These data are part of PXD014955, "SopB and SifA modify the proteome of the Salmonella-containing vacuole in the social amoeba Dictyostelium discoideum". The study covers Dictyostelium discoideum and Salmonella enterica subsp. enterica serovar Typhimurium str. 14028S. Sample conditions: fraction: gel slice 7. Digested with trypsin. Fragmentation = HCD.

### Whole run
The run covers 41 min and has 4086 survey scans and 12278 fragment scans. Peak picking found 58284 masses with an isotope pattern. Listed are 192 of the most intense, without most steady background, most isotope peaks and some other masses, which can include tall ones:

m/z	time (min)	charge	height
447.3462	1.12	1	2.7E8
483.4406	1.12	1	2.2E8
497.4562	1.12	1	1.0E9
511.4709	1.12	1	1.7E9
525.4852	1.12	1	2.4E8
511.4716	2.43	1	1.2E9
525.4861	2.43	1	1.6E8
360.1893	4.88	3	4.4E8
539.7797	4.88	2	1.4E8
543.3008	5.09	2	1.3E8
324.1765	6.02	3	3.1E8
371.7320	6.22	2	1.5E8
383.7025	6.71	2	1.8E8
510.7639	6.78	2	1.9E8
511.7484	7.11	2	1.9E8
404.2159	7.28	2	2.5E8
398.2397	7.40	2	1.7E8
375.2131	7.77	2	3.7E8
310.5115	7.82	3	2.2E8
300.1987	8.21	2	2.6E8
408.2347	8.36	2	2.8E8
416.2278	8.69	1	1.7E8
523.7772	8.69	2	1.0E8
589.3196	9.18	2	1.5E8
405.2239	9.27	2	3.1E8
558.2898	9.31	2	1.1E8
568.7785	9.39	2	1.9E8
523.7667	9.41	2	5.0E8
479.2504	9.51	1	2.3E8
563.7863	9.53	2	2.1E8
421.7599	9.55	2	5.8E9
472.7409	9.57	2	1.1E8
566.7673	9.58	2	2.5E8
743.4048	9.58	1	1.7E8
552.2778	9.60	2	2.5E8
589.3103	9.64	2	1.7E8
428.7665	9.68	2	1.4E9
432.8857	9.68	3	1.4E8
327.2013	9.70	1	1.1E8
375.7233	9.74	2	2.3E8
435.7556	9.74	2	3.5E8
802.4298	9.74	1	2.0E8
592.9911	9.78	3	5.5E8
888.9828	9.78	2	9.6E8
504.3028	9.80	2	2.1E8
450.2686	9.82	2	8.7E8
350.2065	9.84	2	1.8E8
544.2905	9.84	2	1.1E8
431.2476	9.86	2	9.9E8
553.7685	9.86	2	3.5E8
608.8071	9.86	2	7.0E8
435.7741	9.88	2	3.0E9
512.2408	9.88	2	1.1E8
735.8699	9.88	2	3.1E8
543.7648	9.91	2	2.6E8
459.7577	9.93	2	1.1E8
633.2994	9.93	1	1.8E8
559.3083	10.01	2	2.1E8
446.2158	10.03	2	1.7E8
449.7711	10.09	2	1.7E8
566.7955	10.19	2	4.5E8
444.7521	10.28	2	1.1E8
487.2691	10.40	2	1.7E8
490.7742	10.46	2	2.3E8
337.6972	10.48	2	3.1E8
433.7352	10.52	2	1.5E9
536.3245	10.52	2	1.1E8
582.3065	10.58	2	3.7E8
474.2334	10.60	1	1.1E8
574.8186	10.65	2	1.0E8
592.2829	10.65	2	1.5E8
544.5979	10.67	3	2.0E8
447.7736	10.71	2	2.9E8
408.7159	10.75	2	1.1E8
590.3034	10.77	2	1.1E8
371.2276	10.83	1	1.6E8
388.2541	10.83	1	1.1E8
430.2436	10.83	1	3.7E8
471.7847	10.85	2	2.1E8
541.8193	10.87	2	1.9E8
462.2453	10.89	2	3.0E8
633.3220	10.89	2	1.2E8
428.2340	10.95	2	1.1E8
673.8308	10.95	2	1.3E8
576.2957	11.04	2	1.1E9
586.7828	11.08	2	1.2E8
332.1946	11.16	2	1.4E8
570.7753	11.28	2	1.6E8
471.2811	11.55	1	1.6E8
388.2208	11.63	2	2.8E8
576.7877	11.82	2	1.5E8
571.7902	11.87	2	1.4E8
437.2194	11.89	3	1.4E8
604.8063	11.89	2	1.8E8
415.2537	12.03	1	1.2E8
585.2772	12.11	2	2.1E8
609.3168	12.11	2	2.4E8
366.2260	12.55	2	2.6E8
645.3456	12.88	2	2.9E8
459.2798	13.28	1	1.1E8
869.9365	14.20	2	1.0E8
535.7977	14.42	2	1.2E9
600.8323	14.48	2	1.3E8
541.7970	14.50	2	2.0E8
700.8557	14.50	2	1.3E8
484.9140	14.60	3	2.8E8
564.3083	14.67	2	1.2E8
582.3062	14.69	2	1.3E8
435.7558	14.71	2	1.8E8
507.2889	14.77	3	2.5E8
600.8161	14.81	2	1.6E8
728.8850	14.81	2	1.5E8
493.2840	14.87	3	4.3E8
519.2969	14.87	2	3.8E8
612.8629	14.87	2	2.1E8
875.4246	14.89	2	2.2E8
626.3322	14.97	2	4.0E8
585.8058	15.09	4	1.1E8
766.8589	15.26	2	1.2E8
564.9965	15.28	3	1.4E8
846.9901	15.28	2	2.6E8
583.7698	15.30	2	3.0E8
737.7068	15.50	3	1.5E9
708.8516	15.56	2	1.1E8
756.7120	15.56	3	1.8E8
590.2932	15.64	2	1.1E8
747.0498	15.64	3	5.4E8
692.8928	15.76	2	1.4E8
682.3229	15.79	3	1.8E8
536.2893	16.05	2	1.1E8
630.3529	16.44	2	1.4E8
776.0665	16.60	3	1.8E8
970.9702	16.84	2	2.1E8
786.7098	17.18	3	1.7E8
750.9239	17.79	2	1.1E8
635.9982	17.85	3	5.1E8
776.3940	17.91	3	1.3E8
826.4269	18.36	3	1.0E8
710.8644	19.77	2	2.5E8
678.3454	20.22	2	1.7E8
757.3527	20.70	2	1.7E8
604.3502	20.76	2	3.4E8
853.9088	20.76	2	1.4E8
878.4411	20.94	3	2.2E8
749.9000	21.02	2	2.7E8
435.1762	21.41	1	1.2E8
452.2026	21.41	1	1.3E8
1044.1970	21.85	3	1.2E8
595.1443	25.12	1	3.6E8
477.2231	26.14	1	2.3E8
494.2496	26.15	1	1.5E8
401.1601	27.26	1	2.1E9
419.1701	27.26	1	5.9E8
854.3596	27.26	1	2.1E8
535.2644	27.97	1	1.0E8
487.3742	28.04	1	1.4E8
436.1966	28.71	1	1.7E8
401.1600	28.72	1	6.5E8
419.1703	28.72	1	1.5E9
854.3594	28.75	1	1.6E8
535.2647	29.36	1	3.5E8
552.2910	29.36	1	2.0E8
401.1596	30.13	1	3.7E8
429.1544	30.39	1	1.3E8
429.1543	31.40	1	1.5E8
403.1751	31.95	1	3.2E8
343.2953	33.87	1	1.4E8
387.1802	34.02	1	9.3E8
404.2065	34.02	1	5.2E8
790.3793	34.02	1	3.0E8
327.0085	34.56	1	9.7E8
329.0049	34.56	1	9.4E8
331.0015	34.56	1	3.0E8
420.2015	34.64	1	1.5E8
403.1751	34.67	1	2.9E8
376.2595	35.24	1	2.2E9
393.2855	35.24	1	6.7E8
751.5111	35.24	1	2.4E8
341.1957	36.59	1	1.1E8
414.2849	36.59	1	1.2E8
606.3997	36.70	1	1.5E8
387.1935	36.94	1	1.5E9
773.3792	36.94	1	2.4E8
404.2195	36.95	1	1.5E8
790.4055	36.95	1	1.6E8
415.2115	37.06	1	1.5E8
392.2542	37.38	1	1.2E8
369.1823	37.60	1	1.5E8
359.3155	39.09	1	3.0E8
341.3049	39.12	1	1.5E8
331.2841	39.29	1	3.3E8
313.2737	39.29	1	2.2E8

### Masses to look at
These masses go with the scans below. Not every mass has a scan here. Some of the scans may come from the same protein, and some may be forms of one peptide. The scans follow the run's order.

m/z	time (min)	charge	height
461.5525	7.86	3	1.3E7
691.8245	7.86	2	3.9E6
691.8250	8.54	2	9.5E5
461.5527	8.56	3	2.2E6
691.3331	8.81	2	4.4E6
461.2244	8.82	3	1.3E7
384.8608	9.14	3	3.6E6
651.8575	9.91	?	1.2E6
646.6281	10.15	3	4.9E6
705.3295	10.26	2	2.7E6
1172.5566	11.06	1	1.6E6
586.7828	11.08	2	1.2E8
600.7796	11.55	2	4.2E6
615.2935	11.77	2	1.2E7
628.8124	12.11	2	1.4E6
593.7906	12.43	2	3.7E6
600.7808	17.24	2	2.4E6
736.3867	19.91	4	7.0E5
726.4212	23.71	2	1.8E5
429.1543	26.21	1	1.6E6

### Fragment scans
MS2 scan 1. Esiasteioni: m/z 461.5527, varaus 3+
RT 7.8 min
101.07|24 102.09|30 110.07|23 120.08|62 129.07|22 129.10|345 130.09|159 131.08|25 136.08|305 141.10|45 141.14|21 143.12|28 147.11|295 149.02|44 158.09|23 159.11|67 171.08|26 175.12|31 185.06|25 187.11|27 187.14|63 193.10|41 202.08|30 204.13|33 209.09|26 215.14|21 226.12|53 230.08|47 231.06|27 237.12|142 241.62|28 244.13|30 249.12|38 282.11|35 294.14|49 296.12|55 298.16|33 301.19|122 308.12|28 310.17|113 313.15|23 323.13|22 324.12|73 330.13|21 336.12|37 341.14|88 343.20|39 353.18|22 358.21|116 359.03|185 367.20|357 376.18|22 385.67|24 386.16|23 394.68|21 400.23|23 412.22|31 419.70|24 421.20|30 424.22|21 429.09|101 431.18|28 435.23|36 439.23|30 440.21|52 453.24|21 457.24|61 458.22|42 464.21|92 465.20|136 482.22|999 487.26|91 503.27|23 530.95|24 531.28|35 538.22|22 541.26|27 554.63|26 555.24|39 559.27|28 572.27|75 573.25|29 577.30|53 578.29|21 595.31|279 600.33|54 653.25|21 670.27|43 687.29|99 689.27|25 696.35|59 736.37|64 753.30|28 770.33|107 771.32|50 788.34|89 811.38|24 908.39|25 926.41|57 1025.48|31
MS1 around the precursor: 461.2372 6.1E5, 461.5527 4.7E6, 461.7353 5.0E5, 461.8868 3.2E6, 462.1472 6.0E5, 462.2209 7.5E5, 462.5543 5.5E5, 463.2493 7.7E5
What each peak is: 147.11 y1; 310.17 y2; 367.20 y3; 482.22 y4; 241.62 y4^2; 595.31 y5; 298.16 y5^2; 696.35 y6; 811.38 y7; 926.41 y8; 1025.48 y9; 577.30 y10^2; 230.08 b2; 457.24 b4; 572.27 b5; 687.29 b6; 788.34 b7; 394.68 b7^2; 129.10 y1-H2O; 130.09 y1-NH3; 464.21 y4-H2O; 465.20 y4-NH3; 908.39 y8-H2O; 341.14 b3-NH3; 171.08 b3-NH3^2; 439.23 b4-H2O; 440.21 b4-NH3; 555.24 b5-NH3; 670.27 b6-NH3; 770.33 b7-H2O; 771.32 b7-NH3; 385.67 b7-H2O^2; 386.16 b7-NH3^2; 202.08 a2; 187.14 internal-TL-CO; 215.14 internal-TL; 231.06 internal-DD; 244.13 internal-DK; 330.13 internal-VDD; 336.12 internal-N[Deamidated]GY; 343.20 internal-DKV; 431.18 internal-VDDT; 458.22 internal-DKVD; 136.08 immonium Y
Rank 1: NDKVDDTLN[Deamidated]GYK
Confidence: 99%
From: Probable cycloartenol-C-24-methyltransferase 1 (smt1, Q54I98)

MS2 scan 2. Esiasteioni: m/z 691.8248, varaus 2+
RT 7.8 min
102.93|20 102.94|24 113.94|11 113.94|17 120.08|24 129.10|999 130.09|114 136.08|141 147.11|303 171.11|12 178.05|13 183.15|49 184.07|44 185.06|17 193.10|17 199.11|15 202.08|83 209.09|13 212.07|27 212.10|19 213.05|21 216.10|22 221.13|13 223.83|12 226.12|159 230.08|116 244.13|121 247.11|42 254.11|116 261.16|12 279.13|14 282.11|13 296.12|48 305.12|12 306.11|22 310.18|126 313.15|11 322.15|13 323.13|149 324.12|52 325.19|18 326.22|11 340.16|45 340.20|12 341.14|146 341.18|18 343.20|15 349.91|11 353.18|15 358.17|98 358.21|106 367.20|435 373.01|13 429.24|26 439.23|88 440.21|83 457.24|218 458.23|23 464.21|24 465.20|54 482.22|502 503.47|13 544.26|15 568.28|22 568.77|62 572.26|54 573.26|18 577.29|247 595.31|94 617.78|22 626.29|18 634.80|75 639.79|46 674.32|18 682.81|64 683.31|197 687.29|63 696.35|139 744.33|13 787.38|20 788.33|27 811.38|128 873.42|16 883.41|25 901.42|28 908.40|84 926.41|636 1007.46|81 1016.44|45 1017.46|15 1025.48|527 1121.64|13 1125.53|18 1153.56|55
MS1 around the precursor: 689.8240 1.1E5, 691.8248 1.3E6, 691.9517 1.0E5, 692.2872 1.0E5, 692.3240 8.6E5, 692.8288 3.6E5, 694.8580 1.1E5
The same neutral mass as scan 1, in a different charge state and at about the same time. The peaks in common include that scan's y3, y4, y5, y6, y7, y8, y9 and y10^2.
What each peak is: 147.11 y1; 310.18 y2; 367.20 y3; 482.22 y4; 595.31 y5; 696.35 y6; 811.38 y7; 926.41 y8; 1025.48 y9; 577.29 y10^2; 634.80 y11^2; 230.08 b2; 358.17 b3; 457.24 b4; 572.26 b5; 687.29 b6; 788.33 b7; 901.42 b8; 129.10 y1-H2O; 130.09 y1-NH3; 464.21 y4-H2O; 465.20 y4-NH3; 908.40 y8-H2O; 1007.46 y9-H2O; 568.28 y10-H2O^2; 568.77 y10-NH3^2; 626.29 y11-NH3^2; 212.07 b2-H2O; 213.05 b2-NH3; 340.16 b3-H2O; 341.14 b3-NH3; 439.23 b4-H2O; 440.21 b4-NH3; 883.41 b8-H2O; 202.08 a2; 429.24 a4; 682.81 parent-H2O^2; 683.31 parent-NH3^2; 244.13 internal-DK; 343.20 internal-DKV; 136.08 immonium Y
Rank 1: NDKVDDTLN[Deamidated]GYK
Confidence: 99%
From: Probable cycloartenol-C-24-methyltransferase 1 (smt1, Q54I98)

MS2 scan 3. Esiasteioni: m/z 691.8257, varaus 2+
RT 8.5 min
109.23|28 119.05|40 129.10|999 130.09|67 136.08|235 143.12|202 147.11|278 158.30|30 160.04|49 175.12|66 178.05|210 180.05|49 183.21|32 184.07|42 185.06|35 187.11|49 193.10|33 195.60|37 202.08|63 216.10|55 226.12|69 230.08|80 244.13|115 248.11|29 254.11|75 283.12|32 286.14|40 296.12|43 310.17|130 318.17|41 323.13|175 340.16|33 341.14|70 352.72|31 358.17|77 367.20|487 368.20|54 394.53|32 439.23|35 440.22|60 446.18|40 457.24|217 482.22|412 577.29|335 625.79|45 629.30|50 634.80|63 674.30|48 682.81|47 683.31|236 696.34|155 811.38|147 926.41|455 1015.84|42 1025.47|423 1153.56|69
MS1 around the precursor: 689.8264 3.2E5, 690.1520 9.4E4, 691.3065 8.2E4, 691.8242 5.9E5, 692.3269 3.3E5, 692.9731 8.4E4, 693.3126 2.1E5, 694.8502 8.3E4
Same neutral mass as scan 1, at another charge. Shared peaks include scan 1's y2, y3, y4, y6, y7, y8, y9 and y10^2.
What each peak is: 147.11 y1; 310.17 y2; 367.20 y3; 482.22 y4; 696.34 y6; 811.38 y7; 926.41 y8; 1025.47 y9; 1153.56 y10; 577.29 y10^2; 634.80 y11^2; 230.08 b2; 358.17 b3; 457.24 b4; 129.10 y1-H2O; 130.09 y1-NH3; 625.79 y11-H2O^2; 340.16 b3-H2O; 341.14 b3-NH3; 439.23 b4-H2O; 440.22 b4-NH3; 202.08 a2; 682.81 parent-H2O^2; 683.31 parent-NH3^2; 244.13 internal-DK; 286.14 internal-LN[Deamidated]G; 136.08 immonium Y
Rank 1: NDKVDDTLN[Deamidated]GYK
Confidence: 99%
From: Probable cycloartenol-C-24-methyltransferase 1 (smt1, Q54I98)

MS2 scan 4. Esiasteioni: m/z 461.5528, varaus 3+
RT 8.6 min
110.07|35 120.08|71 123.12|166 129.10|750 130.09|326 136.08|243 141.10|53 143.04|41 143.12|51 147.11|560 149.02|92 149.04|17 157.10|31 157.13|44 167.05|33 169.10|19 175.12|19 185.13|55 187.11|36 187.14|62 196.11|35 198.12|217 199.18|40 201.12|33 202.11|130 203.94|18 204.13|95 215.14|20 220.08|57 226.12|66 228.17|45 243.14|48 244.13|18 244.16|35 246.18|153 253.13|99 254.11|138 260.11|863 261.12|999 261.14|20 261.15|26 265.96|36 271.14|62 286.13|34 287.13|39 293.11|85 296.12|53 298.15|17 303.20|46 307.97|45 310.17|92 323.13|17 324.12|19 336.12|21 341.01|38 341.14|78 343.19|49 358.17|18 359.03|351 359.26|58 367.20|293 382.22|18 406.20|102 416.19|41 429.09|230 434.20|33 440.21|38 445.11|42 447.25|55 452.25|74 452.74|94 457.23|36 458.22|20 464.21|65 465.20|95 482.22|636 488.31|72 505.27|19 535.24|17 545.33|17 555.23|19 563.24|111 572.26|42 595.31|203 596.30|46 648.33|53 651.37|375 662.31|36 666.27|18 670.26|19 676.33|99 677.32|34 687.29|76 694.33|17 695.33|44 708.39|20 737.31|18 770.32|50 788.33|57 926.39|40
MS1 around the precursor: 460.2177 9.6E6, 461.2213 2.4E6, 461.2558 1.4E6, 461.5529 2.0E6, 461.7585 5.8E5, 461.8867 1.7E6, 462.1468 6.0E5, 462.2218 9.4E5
Same neutral mass as scan 3, at another charge and at about the same time. The peaks in common include scan 3's b3, b4, y1, y2, y3 and y4.
What each peak is: 147.11 y1; 310.17 y2; 367.20 y3; 482.22 y4; 595.31 y5; 298.15 y5^2; 406.20 y7^2; 358.17 b3; 457.23 b4; 572.26 b5; 687.29 b6; 788.33 b7; 129.10 y1-H2O; 130.09 y1-NH3; 464.21 y4-H2O; 465.20 y4-NH3; 341.14 b3-NH3; 440.21 b4-NH3; 555.23 b5-NH3; 670.26 b6-NH3; 770.32 b7-H2O; 336.12 internal-N[Deamidated]GY; 458.22 internal-DKVD; 136.08 immonium Y
Rank 1: NDKVDDTLN[Deamidated]GYK
Confidence: 98%
From: Probable cycloartenol-C-24-methyltransferase 1 (smt1, Q54I98)

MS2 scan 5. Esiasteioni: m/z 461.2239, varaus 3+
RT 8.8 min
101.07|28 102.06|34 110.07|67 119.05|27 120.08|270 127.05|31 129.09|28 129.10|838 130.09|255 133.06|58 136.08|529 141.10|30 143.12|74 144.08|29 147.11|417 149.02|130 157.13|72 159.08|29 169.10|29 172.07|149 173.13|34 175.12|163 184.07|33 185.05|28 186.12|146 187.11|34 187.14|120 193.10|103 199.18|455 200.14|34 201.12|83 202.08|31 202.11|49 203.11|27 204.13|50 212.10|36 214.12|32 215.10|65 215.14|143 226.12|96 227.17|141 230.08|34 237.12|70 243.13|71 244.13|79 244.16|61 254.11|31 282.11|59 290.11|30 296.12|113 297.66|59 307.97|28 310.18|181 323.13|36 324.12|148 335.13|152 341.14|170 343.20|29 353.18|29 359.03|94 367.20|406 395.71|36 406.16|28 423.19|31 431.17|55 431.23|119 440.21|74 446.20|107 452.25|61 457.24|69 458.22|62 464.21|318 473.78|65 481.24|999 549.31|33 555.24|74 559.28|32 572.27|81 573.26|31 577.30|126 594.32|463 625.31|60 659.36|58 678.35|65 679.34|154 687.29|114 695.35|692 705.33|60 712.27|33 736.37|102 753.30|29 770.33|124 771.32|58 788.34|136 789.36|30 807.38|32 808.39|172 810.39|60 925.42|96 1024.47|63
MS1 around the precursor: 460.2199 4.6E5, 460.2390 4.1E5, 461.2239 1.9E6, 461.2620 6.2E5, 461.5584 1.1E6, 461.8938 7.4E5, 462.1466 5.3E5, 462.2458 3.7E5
Against scan 2, the neutral mass is about 0.99 Da lighter. Shared peaks include scan 2's b2, b4, b5, b6, b7, y1, y2 and y3. Shifted by that mass: scan 2's y4 to 481.24, y5 to 594.32, y7 to 810.39, y8 to 925.42, y9 to 1024.47.
What each peak is: 147.11 y1; 310.18 y2; 367.20 y3; 481.24 y4; 594.32 y5; 297.66 y5^2; 810.39 y7; 925.42 y8; 1024.47 y9; 230.08 b2; 457.24 b4; 572.27 b5; 687.29 b6; 788.34 b7; 129.10 y1-H2O; 130.09 y1-NH3; 464.21 y4-NH3; 577.30 y5-NH3; 678.35 y6-NH3; 625.31 y11-H2O^2; 341.14 b3-NH3; 440.21 b4-NH3; 555.24 b5-NH3; 770.33 b7-H2O; 771.32 b7-NH3; 202.08 a2; 144.08 internal-NG-CO; 172.07 internal-NG; 187.11 internal-VD-CO; 187.14 internal-TL-CO; 215.10 internal-VD; 215.14 internal-TL; 244.13 internal-DK; 335.13 internal-NGY; 343.20 internal-DKV; 431.17 internal-VDDT; 458.22 internal-DKVD; 136.08 immonium Y
Rank 1: NDKVDDTLNGYK
Confidence: 99%
From: Probable cycloartenol-C-24-methyltransferase 1 (smt1, Q54I98)

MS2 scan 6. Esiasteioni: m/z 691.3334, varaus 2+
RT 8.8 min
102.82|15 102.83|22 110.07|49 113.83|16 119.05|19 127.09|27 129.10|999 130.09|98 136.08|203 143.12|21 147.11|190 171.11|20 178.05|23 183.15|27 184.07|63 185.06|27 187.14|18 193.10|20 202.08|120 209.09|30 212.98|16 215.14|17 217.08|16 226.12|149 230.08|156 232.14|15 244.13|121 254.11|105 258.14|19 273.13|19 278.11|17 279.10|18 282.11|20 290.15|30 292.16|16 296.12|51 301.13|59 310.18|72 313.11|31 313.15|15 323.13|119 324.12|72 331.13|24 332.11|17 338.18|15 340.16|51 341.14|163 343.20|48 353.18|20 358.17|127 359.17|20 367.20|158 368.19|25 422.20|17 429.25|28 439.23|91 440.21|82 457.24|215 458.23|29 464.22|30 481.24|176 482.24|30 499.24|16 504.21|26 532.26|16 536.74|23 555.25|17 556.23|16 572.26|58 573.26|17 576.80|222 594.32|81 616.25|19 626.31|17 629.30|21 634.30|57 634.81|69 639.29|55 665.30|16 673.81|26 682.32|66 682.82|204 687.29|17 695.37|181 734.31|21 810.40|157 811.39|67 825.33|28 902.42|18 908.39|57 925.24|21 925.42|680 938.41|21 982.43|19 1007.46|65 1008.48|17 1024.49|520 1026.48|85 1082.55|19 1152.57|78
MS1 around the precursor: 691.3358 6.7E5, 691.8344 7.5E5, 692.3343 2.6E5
Same neutral mass as scan 5, in a different charge state and at about the same time. The peaks in common include that scan's y1, y2, y3, y4, y5, y7, y8 and y9.
What each peak is: 147.11 y1; 310.18 y2; 367.20 y3; 481.24 y4; 594.32 y5; 695.37 y6; 810.40 y7; 925.42 y8; 1024.49 y9; 1152.57 y10; 576.80 y10^2; 634.30 y11^2; 230.08 b2; 358.17 b3; 457.24 b4; 572.26 b5; 687.29 b6; 536.74 b10^2; 129.10 y1-H2O; 130.09 y1-NH3; 292.16 y2-H2O; 464.22 y4-NH3; 908.39 y8-NH3; 1007.46 y9-NH3; 340.16 b3-H2O; 341.14 b3-NH3; 439.23 b4-H2O; 440.21 b4-NH3; 202.08 a2; 429.25 a4; 682.32 parent-H2O^2; 682.82 parent-NH3^2; 187.14 internal-TL-CO; 215.14 internal-TL; 217.08 internal-DT; 244.13 internal-DK; 332.11 internal-DDT; 343.20 internal-DKV; 136.08 immonium Y; 634.81 y11^2 13C
Rank 1: NDKVDDTLNGYK
Confidence: 99%
From: Probable cycloartenol-C-24-methyltransferase 1 (smt1, Q54I98)

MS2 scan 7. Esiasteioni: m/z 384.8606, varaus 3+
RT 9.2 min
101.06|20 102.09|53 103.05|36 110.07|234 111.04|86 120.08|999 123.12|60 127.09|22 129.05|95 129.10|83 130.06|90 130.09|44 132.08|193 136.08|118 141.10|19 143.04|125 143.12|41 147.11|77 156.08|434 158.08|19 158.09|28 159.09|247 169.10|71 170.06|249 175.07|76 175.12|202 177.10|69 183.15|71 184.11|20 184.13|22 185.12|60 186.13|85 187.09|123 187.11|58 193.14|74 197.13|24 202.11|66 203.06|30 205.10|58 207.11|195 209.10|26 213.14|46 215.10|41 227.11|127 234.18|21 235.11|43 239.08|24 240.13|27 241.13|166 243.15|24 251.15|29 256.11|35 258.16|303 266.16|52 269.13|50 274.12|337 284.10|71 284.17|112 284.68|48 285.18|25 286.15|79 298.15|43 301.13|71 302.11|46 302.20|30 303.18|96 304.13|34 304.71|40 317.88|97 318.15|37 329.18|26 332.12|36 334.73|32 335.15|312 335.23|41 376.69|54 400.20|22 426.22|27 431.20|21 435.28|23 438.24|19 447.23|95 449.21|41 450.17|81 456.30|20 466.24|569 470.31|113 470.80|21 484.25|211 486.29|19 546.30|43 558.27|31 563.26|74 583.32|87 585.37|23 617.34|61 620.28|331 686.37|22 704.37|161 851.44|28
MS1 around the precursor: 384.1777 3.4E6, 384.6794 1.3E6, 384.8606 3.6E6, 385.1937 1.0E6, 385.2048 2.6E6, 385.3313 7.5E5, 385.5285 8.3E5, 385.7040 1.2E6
What each peak is: 147.11 y1; 284.17 y2; 447.23 y3; 546.30 y4; 617.34 y5; 704.37 y6; 851.44 y7; 426.22 y7^2; 215.10 b2; 129.10 y1-H2O; 130.09 y1-NH3; 266.16 y2-H2O; 686.37 y6-H2O; 187.11 a2; 400.20 internal-VYH; 110.07 immonium H; 120.08 immonium F; 136.08 immonium Y
Rank 1: VDSFSAVYHK
Confidence: 99%
From: Small ribosomal subunit protein eS7 (rps7, Q54I41)

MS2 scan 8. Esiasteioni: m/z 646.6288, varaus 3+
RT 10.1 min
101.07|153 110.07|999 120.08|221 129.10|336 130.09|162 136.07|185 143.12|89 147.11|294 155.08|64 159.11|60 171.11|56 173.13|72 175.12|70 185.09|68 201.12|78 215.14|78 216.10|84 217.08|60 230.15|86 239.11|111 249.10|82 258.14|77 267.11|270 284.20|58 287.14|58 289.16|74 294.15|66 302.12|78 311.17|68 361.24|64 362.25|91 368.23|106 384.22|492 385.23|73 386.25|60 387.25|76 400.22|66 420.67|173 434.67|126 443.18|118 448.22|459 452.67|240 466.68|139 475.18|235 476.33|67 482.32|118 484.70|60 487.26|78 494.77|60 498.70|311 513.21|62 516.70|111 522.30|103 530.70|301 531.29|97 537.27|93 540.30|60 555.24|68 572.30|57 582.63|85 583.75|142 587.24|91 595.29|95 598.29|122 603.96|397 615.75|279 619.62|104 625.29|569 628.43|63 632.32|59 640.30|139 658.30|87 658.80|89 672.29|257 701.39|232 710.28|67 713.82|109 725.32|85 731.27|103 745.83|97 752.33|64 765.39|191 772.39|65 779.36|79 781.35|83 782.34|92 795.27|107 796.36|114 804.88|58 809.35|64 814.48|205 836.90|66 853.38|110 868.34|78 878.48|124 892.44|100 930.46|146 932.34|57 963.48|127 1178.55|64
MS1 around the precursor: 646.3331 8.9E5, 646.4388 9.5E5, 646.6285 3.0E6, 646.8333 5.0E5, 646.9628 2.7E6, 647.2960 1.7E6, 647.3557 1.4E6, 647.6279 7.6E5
What each peak is: 147.11 y1; 294.15 y2; 448.22 y4; 595.29 y5; 765.39 y7; 878.48 y8; 572.30 y10^2; 267.11 b2; 795.27 b6; 932.34 b7; 466.68 b7^2; 530.70 b8^2; 587.24 b9^2; 615.75 b10^2; 672.29 b11^2; 745.83 b12^2; 129.10 y1-H2O; 130.09 y1-NH3; 230.15 y2-CH4SO; 384.22 y4-CH4SO; 216.10 y4-NH3^2; 531.29 y5-CH4SO; 701.39 y7-CH4SO; 814.48 y8-CH4SO; 540.30 y10-CH4SO^2; 249.10 b2-H2O; 239.11 a2; 625.29 parent-CH4SO^3; 284.20 internal-LGL; 302.12 internal-PGM[Oxidation]; 101.07 immonium Q; 110.07 immonium H; 120.08 immonium F; 136.07 immonium Y
Rank 1: HEMYM[Dioxidation]AHQLGLFPGM[Oxidation]K
Confidence: 45%
Could also be: HEM[Dioxidation]YMAHQLGLFPGM[Oxidation]K - 40%
These differ only in where the modification sits.
From: Probable cycloartenol-C-24-methyltransferase 1 (smt1, Q54I98)

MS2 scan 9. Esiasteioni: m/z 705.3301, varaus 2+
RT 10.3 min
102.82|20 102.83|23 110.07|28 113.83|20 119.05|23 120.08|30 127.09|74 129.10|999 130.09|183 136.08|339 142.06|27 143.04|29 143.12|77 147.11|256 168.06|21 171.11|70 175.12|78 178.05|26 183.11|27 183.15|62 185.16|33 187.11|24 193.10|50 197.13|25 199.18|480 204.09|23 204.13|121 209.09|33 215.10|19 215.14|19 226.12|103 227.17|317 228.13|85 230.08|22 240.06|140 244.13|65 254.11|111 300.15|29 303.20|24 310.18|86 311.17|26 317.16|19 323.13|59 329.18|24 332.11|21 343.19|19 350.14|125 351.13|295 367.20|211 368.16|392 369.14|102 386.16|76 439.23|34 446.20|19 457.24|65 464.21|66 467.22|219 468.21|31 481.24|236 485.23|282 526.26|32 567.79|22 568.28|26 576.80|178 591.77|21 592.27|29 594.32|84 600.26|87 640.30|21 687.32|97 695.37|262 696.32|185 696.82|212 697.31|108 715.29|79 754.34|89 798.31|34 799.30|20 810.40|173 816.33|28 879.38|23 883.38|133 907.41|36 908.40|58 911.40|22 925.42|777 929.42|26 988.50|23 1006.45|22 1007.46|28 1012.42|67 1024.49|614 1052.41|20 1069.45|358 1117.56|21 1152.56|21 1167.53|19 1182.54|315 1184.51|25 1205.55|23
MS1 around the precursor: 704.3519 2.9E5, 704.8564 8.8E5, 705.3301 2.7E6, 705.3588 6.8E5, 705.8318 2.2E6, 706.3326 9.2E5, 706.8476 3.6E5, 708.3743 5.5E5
Compared with scan 6, the neutral mass is about 27.99 Da heavier. Recurring here: that scan's y3, y4, y5, y6, y7, y8, y9 and y10^2. Moved by the same mass: that scan's b3 to 386.16, b4 to 485.23, b5 to 600.26, b6 to 715.29.
What each peak is: 147.11 y1; 310.18 y2; 367.20 y3; 481.24 y4; 594.32 y5; 695.37 y6; 810.40 y7; 925.42 y8; 1024.49 y9; 576.80 y10^2; 143.04 b1; 386.16 b3; 485.23 b4; 600.26 b5; 715.29 b6; 816.33 b7; 929.42 b8; 129.10 y1-H2O; 130.09 y1-NH3; 464.21 y4-NH3; 907.41 y8-H2O; 908.40 y8-NH3; 1007.46 y9-NH3; 567.79 y10-H2O^2; 568.28 y10-NH3^2; 240.06 b2-H2O; 368.16 b3-H2O; 369.14 b3-NH3; 467.22 b4-H2O; 468.21 b4-NH3; 798.31 b7-H2O; 799.30 b7-NH3; 230.08 a2; 457.24 a4; 696.32 parent-H2O^2; 696.82 parent-NH3^2; 187.11 internal-VD-CO; 197.13 internal-TL-H2O; 215.10 internal-VD; 215.14 internal-TL; 228.13 internal-LN; 244.13 internal-DK; 311.17 internal-TLN-H2O; 329.18 internal-TLN; 332.11 internal-DDT; 343.19 internal-DKV; 136.08 immonium Y
Rank 1: [Formyl]-NDKVDDTLNGYK
Confidence: 85%
From: Probable cycloartenol-C-24-methyltransferase 1 (smt1, Q54I98)

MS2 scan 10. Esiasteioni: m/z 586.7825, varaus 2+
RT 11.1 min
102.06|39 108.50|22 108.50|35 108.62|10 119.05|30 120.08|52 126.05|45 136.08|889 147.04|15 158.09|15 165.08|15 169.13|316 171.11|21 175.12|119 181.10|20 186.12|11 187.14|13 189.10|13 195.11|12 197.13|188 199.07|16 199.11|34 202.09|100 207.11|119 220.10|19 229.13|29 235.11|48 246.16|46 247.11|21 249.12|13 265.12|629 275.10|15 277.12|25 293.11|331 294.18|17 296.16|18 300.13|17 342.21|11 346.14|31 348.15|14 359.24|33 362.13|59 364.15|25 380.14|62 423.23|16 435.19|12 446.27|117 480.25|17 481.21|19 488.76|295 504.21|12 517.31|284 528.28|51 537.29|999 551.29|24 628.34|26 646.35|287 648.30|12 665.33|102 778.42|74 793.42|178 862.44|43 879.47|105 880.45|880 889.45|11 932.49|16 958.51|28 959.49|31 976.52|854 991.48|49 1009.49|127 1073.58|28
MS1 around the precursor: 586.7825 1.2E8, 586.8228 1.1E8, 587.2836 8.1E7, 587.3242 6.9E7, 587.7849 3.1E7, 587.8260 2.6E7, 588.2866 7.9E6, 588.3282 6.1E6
What each peak is: 175.12 y1; 246.16 y2; 359.24 y3; 446.27 y4; 517.31 y5; 646.35 y6; 793.42 y7; 880.45 y8; 1009.49 y9; 293.11 b2; 380.14 b3; 158.09 y1-NH3; 229.13 y2-NH3; 342.21 y3-NH3; 628.34 y6-H2O; 862.44 y8-H2O; 991.48 y9-H2O; 275.10 b2-H2O; 362.13 b3-H2O; 265.12 a2; 207.11 internal-SF-CO; 235.11 internal-SF; 249.12 internal-FE-CO; 277.12 internal-FE; 346.14 internal-ESF-H2O; 348.15 internal-FEA; 364.15 internal-ESF; 435.19 internal-SFEA; 102.06 immonium E; 120.08 immonium F; 136.08 immonium Y
Rank 1: YESFEASIAR
Confidence: 99%
From: Probable cycloartenol-C-24-methyltransferase 1 (smt1, Q54I98)

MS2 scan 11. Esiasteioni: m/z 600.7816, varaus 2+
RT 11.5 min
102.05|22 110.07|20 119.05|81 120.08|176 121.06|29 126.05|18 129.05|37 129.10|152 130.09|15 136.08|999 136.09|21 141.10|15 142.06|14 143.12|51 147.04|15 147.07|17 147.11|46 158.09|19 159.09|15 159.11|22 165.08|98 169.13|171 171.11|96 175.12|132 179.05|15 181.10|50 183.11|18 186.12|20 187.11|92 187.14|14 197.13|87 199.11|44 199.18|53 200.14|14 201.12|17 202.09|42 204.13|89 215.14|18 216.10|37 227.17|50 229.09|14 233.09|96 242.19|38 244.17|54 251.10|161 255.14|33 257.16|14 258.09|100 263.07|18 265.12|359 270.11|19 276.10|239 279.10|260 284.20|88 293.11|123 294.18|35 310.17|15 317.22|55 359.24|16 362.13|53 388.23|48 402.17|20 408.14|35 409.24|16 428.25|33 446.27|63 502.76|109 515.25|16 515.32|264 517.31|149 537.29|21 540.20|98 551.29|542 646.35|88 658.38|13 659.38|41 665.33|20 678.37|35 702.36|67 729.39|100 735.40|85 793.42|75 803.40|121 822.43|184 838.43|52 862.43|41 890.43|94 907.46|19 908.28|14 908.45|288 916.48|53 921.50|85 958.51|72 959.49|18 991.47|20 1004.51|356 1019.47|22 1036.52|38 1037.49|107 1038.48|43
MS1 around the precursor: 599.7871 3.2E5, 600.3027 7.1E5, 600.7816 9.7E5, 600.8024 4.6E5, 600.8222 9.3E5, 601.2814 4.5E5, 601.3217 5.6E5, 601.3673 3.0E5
Compared with scan 10, the neutral mass is about 28.00 Da heavier. Shared peaks include that scan's b2, y1, y3, y4, y5, y6 and y7. Moved by the same mass: that scan's b3 to 408.14, y8 to 908.45, y9 to 1037.49.
What each peak is: 175.12 y1; 359.24 y3; 446.27 y4; 517.31 y5; 646.35 y6; 793.42 y7; 908.45 y8; 1037.49 y9; 293.11 b2; 408.14 b3; 158.09 y1-NH3; 890.43 y8-H2O; 1019.47 y9-H2O; 265.12 a2; 102.05 immonium E; 120.08 immonium F; 136.08 immonium Y
Rank 1: YES[Formyl]FEASIAR
Confidence: 90%
From: Probable cycloartenol-C-24-methyltransferase 1 (smt1, Q54I98)

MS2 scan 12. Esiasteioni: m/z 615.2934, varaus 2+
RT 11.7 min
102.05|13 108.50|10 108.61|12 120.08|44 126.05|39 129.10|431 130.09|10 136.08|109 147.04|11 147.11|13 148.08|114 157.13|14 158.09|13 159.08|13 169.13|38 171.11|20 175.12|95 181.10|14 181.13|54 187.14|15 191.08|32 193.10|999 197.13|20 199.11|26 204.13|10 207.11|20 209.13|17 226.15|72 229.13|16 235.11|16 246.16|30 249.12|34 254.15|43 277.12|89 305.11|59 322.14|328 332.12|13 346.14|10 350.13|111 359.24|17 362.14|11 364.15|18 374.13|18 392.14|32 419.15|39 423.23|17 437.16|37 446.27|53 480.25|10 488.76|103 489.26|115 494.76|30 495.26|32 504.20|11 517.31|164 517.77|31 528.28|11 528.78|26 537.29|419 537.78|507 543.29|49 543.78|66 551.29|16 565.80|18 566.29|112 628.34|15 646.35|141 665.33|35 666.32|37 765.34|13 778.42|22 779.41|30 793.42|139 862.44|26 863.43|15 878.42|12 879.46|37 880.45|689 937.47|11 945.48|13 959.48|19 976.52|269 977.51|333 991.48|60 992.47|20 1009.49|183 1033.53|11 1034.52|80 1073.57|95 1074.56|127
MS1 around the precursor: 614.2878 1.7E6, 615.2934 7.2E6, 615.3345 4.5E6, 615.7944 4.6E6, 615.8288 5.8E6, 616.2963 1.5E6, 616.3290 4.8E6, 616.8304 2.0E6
Against scan 10, this peptide measures about 57.02 Da heavier. The peaks in common include scan 10's y2, y3, y4, y5, y6, y7, y8 and y9. Moved by the same mass: that scan's b2 to 350.13, b3 to 437.16.
What each peak is: 175.12 y1; 246.16 y2; 359.24 y3; 446.27 y4; 517.31 y5; 646.35 y6; 793.42 y7; 880.45 y8; 1009.49 y9; 350.13 b2; 437.16 b3; 158.09 y1-NH3; 229.13 y2-NH3; 628.34 y6-H2O; 862.44 y8-H2O; 863.43 y8-NH3; 991.48 y9-H2O; 992.47 y9-NH3; 332.12 b2-H2O; 419.15 b3-H2O; 193.10 a1; 322.14 a2; 159.08 internal-AS; 207.11 internal-SF-CO; 235.11 internal-SF; 249.12 internal-FE-CO; 277.12 internal-FE; 346.14 internal-ESF-H2O; 364.15 internal-ESF; 102.05 immonium E; 120.08 immonium F; 136.08 immonium Y
Rank 1: [Carbamidomethyl]-YESFEASIAR
Confidence: 80%
From: Probable cycloartenol-C-24-methyltransferase 1 (smt1, Q54I98), if the peptide is right

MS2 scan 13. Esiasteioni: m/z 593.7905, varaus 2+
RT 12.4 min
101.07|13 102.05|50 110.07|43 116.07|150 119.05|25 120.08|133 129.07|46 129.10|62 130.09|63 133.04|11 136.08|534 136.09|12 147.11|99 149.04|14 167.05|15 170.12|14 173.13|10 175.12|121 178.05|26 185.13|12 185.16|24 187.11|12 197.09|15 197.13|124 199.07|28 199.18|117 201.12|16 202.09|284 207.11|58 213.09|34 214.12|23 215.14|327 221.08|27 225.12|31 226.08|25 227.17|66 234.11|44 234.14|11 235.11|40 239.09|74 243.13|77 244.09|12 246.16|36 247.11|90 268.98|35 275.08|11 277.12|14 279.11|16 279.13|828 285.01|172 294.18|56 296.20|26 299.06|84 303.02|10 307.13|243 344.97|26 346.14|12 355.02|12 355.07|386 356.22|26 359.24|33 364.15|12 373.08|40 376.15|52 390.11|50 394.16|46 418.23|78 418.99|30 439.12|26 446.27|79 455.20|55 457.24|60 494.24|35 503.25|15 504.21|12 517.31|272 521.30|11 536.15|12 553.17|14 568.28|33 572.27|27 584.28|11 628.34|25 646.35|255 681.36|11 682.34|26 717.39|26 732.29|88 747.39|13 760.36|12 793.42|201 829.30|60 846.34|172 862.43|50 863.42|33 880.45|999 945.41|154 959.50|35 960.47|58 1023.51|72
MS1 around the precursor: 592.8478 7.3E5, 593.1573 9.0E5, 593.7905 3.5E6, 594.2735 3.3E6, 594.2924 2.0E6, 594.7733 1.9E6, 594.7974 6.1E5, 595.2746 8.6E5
Against scan 10, the neutral mass is about 14.02 Da heavier. The peaks in common include that scan's y1, y2, y3, y4, y5, y6, y7 and y8. Shifted by that mass: that scan's b2 to 307.13, b3 to 394.16, y9 to 1023.51.
What each peak is: 175.12 y1; 246.16 y2; 359.24 y3; 446.27 y4; 517.31 y5; 646.35 y6; 793.42 y7; 880.45 y8; 1023.51 y9; 307.13 b2; 394.16 b3; 628.34 y6-H2O; 862.43 y8-H2O; 863.42 y8-NH3; 503.25 y9-H2O^2; 376.15 b3-H2O; 279.13 a2; 173.13 internal-SI-CO; 185.13 internal-IA; 201.12 internal-SI; 207.11 internal-SF-CO; 235.11 internal-SF; 277.12 internal-FE; 346.14 internal-SFE-H2O; 364.15 internal-SFE; 102.05 immonium E; 120.08 immonium F; 136.08 immonium Y
Rank 1: YE[Methyl]SFEASIAR
Confidence: 90%
From: Probable cycloartenol-C-24-methyltransferase 1 (smt1, Q54I98)

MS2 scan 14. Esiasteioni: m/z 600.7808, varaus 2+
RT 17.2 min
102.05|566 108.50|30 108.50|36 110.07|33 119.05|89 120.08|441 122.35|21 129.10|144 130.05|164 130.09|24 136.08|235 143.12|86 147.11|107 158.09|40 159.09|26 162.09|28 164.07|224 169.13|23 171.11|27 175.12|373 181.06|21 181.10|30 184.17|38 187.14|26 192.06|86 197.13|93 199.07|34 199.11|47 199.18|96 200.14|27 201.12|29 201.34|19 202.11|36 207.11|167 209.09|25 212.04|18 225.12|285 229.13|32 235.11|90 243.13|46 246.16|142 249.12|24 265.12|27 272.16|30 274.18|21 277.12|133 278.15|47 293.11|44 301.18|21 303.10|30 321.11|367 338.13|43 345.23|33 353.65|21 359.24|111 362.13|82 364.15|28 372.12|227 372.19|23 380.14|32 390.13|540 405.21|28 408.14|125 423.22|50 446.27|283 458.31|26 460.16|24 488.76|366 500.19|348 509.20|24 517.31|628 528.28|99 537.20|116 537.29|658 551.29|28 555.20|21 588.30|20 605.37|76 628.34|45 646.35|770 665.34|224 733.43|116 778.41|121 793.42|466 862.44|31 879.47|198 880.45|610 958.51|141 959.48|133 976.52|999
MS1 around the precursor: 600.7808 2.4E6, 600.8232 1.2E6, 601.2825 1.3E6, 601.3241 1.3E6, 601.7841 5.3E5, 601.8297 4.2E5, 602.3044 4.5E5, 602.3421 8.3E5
Same precursor as scan 11, but 6 min later. A modification may sit on another residue here, which would move the fragments between the two sites. Shared peaks include that scan's b3, y1, y3, y4, y5, y6 and y7.
What each peak is: 175.12 y1; 246.16 y2; 359.24 y3; 446.27 y4; 517.31 y5; 646.35 y6; 793.42 y7; 880.45 y8; 192.06 b1; 321.11 b2; 408.14 b3; 555.20 b4; 158.09 y1-NH3; 229.13 y2-NH3; 628.34 y6-H2O; 862.44 y8-H2O; 303.10 b2-H2O; 390.13 b3-H2O; 537.20 b4-H2O; 164.07 a1; 293.11 a2; 380.14 a3; 201.12 internal-SI; 207.11 internal-SF-CO; 235.11 internal-SF; 249.12 internal-FE-CO; 272.16 internal-ASI; 277.12 internal-FE; 364.15 internal-ESF; 102.05 immonium E; 120.08 immonium F; 136.08 immonium Y
Rank 1: [Formyl]-YESFEASIAR
Confidence: 90%
From: Probable cycloartenol-C-24-methyltransferase 1 (smt1, Q54I98)

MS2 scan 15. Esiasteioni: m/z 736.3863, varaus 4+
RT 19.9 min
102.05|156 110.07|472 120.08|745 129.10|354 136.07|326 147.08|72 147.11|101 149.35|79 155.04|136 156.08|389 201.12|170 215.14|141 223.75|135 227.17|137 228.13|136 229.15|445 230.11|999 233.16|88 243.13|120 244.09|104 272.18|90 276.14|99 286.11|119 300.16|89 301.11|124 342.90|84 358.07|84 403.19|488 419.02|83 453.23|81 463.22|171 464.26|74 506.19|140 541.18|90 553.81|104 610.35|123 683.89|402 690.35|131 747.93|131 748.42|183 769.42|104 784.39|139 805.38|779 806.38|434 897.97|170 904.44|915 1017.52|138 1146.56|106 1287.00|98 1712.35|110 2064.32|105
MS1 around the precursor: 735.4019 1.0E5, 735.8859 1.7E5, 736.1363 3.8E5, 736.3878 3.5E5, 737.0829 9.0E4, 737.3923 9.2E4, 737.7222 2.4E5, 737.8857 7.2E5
What each peak is: no assignments
Rank 1: not identified

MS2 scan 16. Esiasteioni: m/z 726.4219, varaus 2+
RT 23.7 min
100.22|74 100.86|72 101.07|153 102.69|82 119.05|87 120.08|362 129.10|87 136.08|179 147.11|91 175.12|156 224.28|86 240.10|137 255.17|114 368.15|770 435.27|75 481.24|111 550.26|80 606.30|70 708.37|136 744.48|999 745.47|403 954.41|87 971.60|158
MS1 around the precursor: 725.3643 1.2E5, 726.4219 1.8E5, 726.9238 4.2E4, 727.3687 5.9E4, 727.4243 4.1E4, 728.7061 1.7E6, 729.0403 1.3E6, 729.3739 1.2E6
What each peak is: 175.12 y1; 435.27 y3; 744.48 y6; 971.60 y8; 240.10 b2; 368.15 b3; 481.24 b4; 708.37 b6; 101.07 immonium Q; 120.08 immonium F
Rank 1: [Gln->pyro-Glu]-QQQLNIPIVFIR
Confidence: 99%
From: Probable mitochondrial Rho GTPase gemA (gemA, Q55G45)

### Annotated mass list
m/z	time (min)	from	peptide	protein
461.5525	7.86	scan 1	NDKVDDTLN[Deamidated]GYK	smt1
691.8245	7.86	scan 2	NDKVDDTLN[Deamidated]GYK	smt1
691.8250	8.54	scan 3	NDKVDDTLN[Deamidated]GYK	smt1
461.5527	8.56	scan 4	NDKVDDTLN[Deamidated]GYK	smt1
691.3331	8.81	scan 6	NDKVDDTLNGYK	smt1
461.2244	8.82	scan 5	NDKVDDTLNGYK	smt1
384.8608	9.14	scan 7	VDSFSAVYHK	rps7
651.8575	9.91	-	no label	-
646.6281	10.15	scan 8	HEMYM[Dioxidation]AHQLGLFPGM[Oxidation]K (site uncertain)	smt1
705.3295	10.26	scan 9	[Formyl]-NDKVDDTLNGYK	smt1
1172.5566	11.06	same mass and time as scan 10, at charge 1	YESFEASIAR	smt1
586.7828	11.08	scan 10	YESFEASIAR	smt1
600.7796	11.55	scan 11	YES[Formyl]FEASIAR	smt1
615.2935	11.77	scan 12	[Carbamidomethyl]-YESFEASIAR (uncertain)	smt1, if the peptide is right
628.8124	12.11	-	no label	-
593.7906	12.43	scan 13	YE[Methyl]SFEASIAR	smt1
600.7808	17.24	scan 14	[Formyl]-YESFEASIAR	smt1
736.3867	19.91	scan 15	no label	-
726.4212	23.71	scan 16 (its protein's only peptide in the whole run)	[Gln->pyro-Glu]-QQQLNIPIVFIR	gemA (rests on one peptide)
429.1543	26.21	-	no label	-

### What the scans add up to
- Scans 1, 2, 3, 4, 5, 6, 8, 9, 10, 11, 13 and 14: 3 peptides of Probable cycloartenol-C-24-methyltransferase 1 (smt1, Q54I98). These scans cover residues 29-40 and 89-114 of its 354 residues. Scan 12 may belong here too.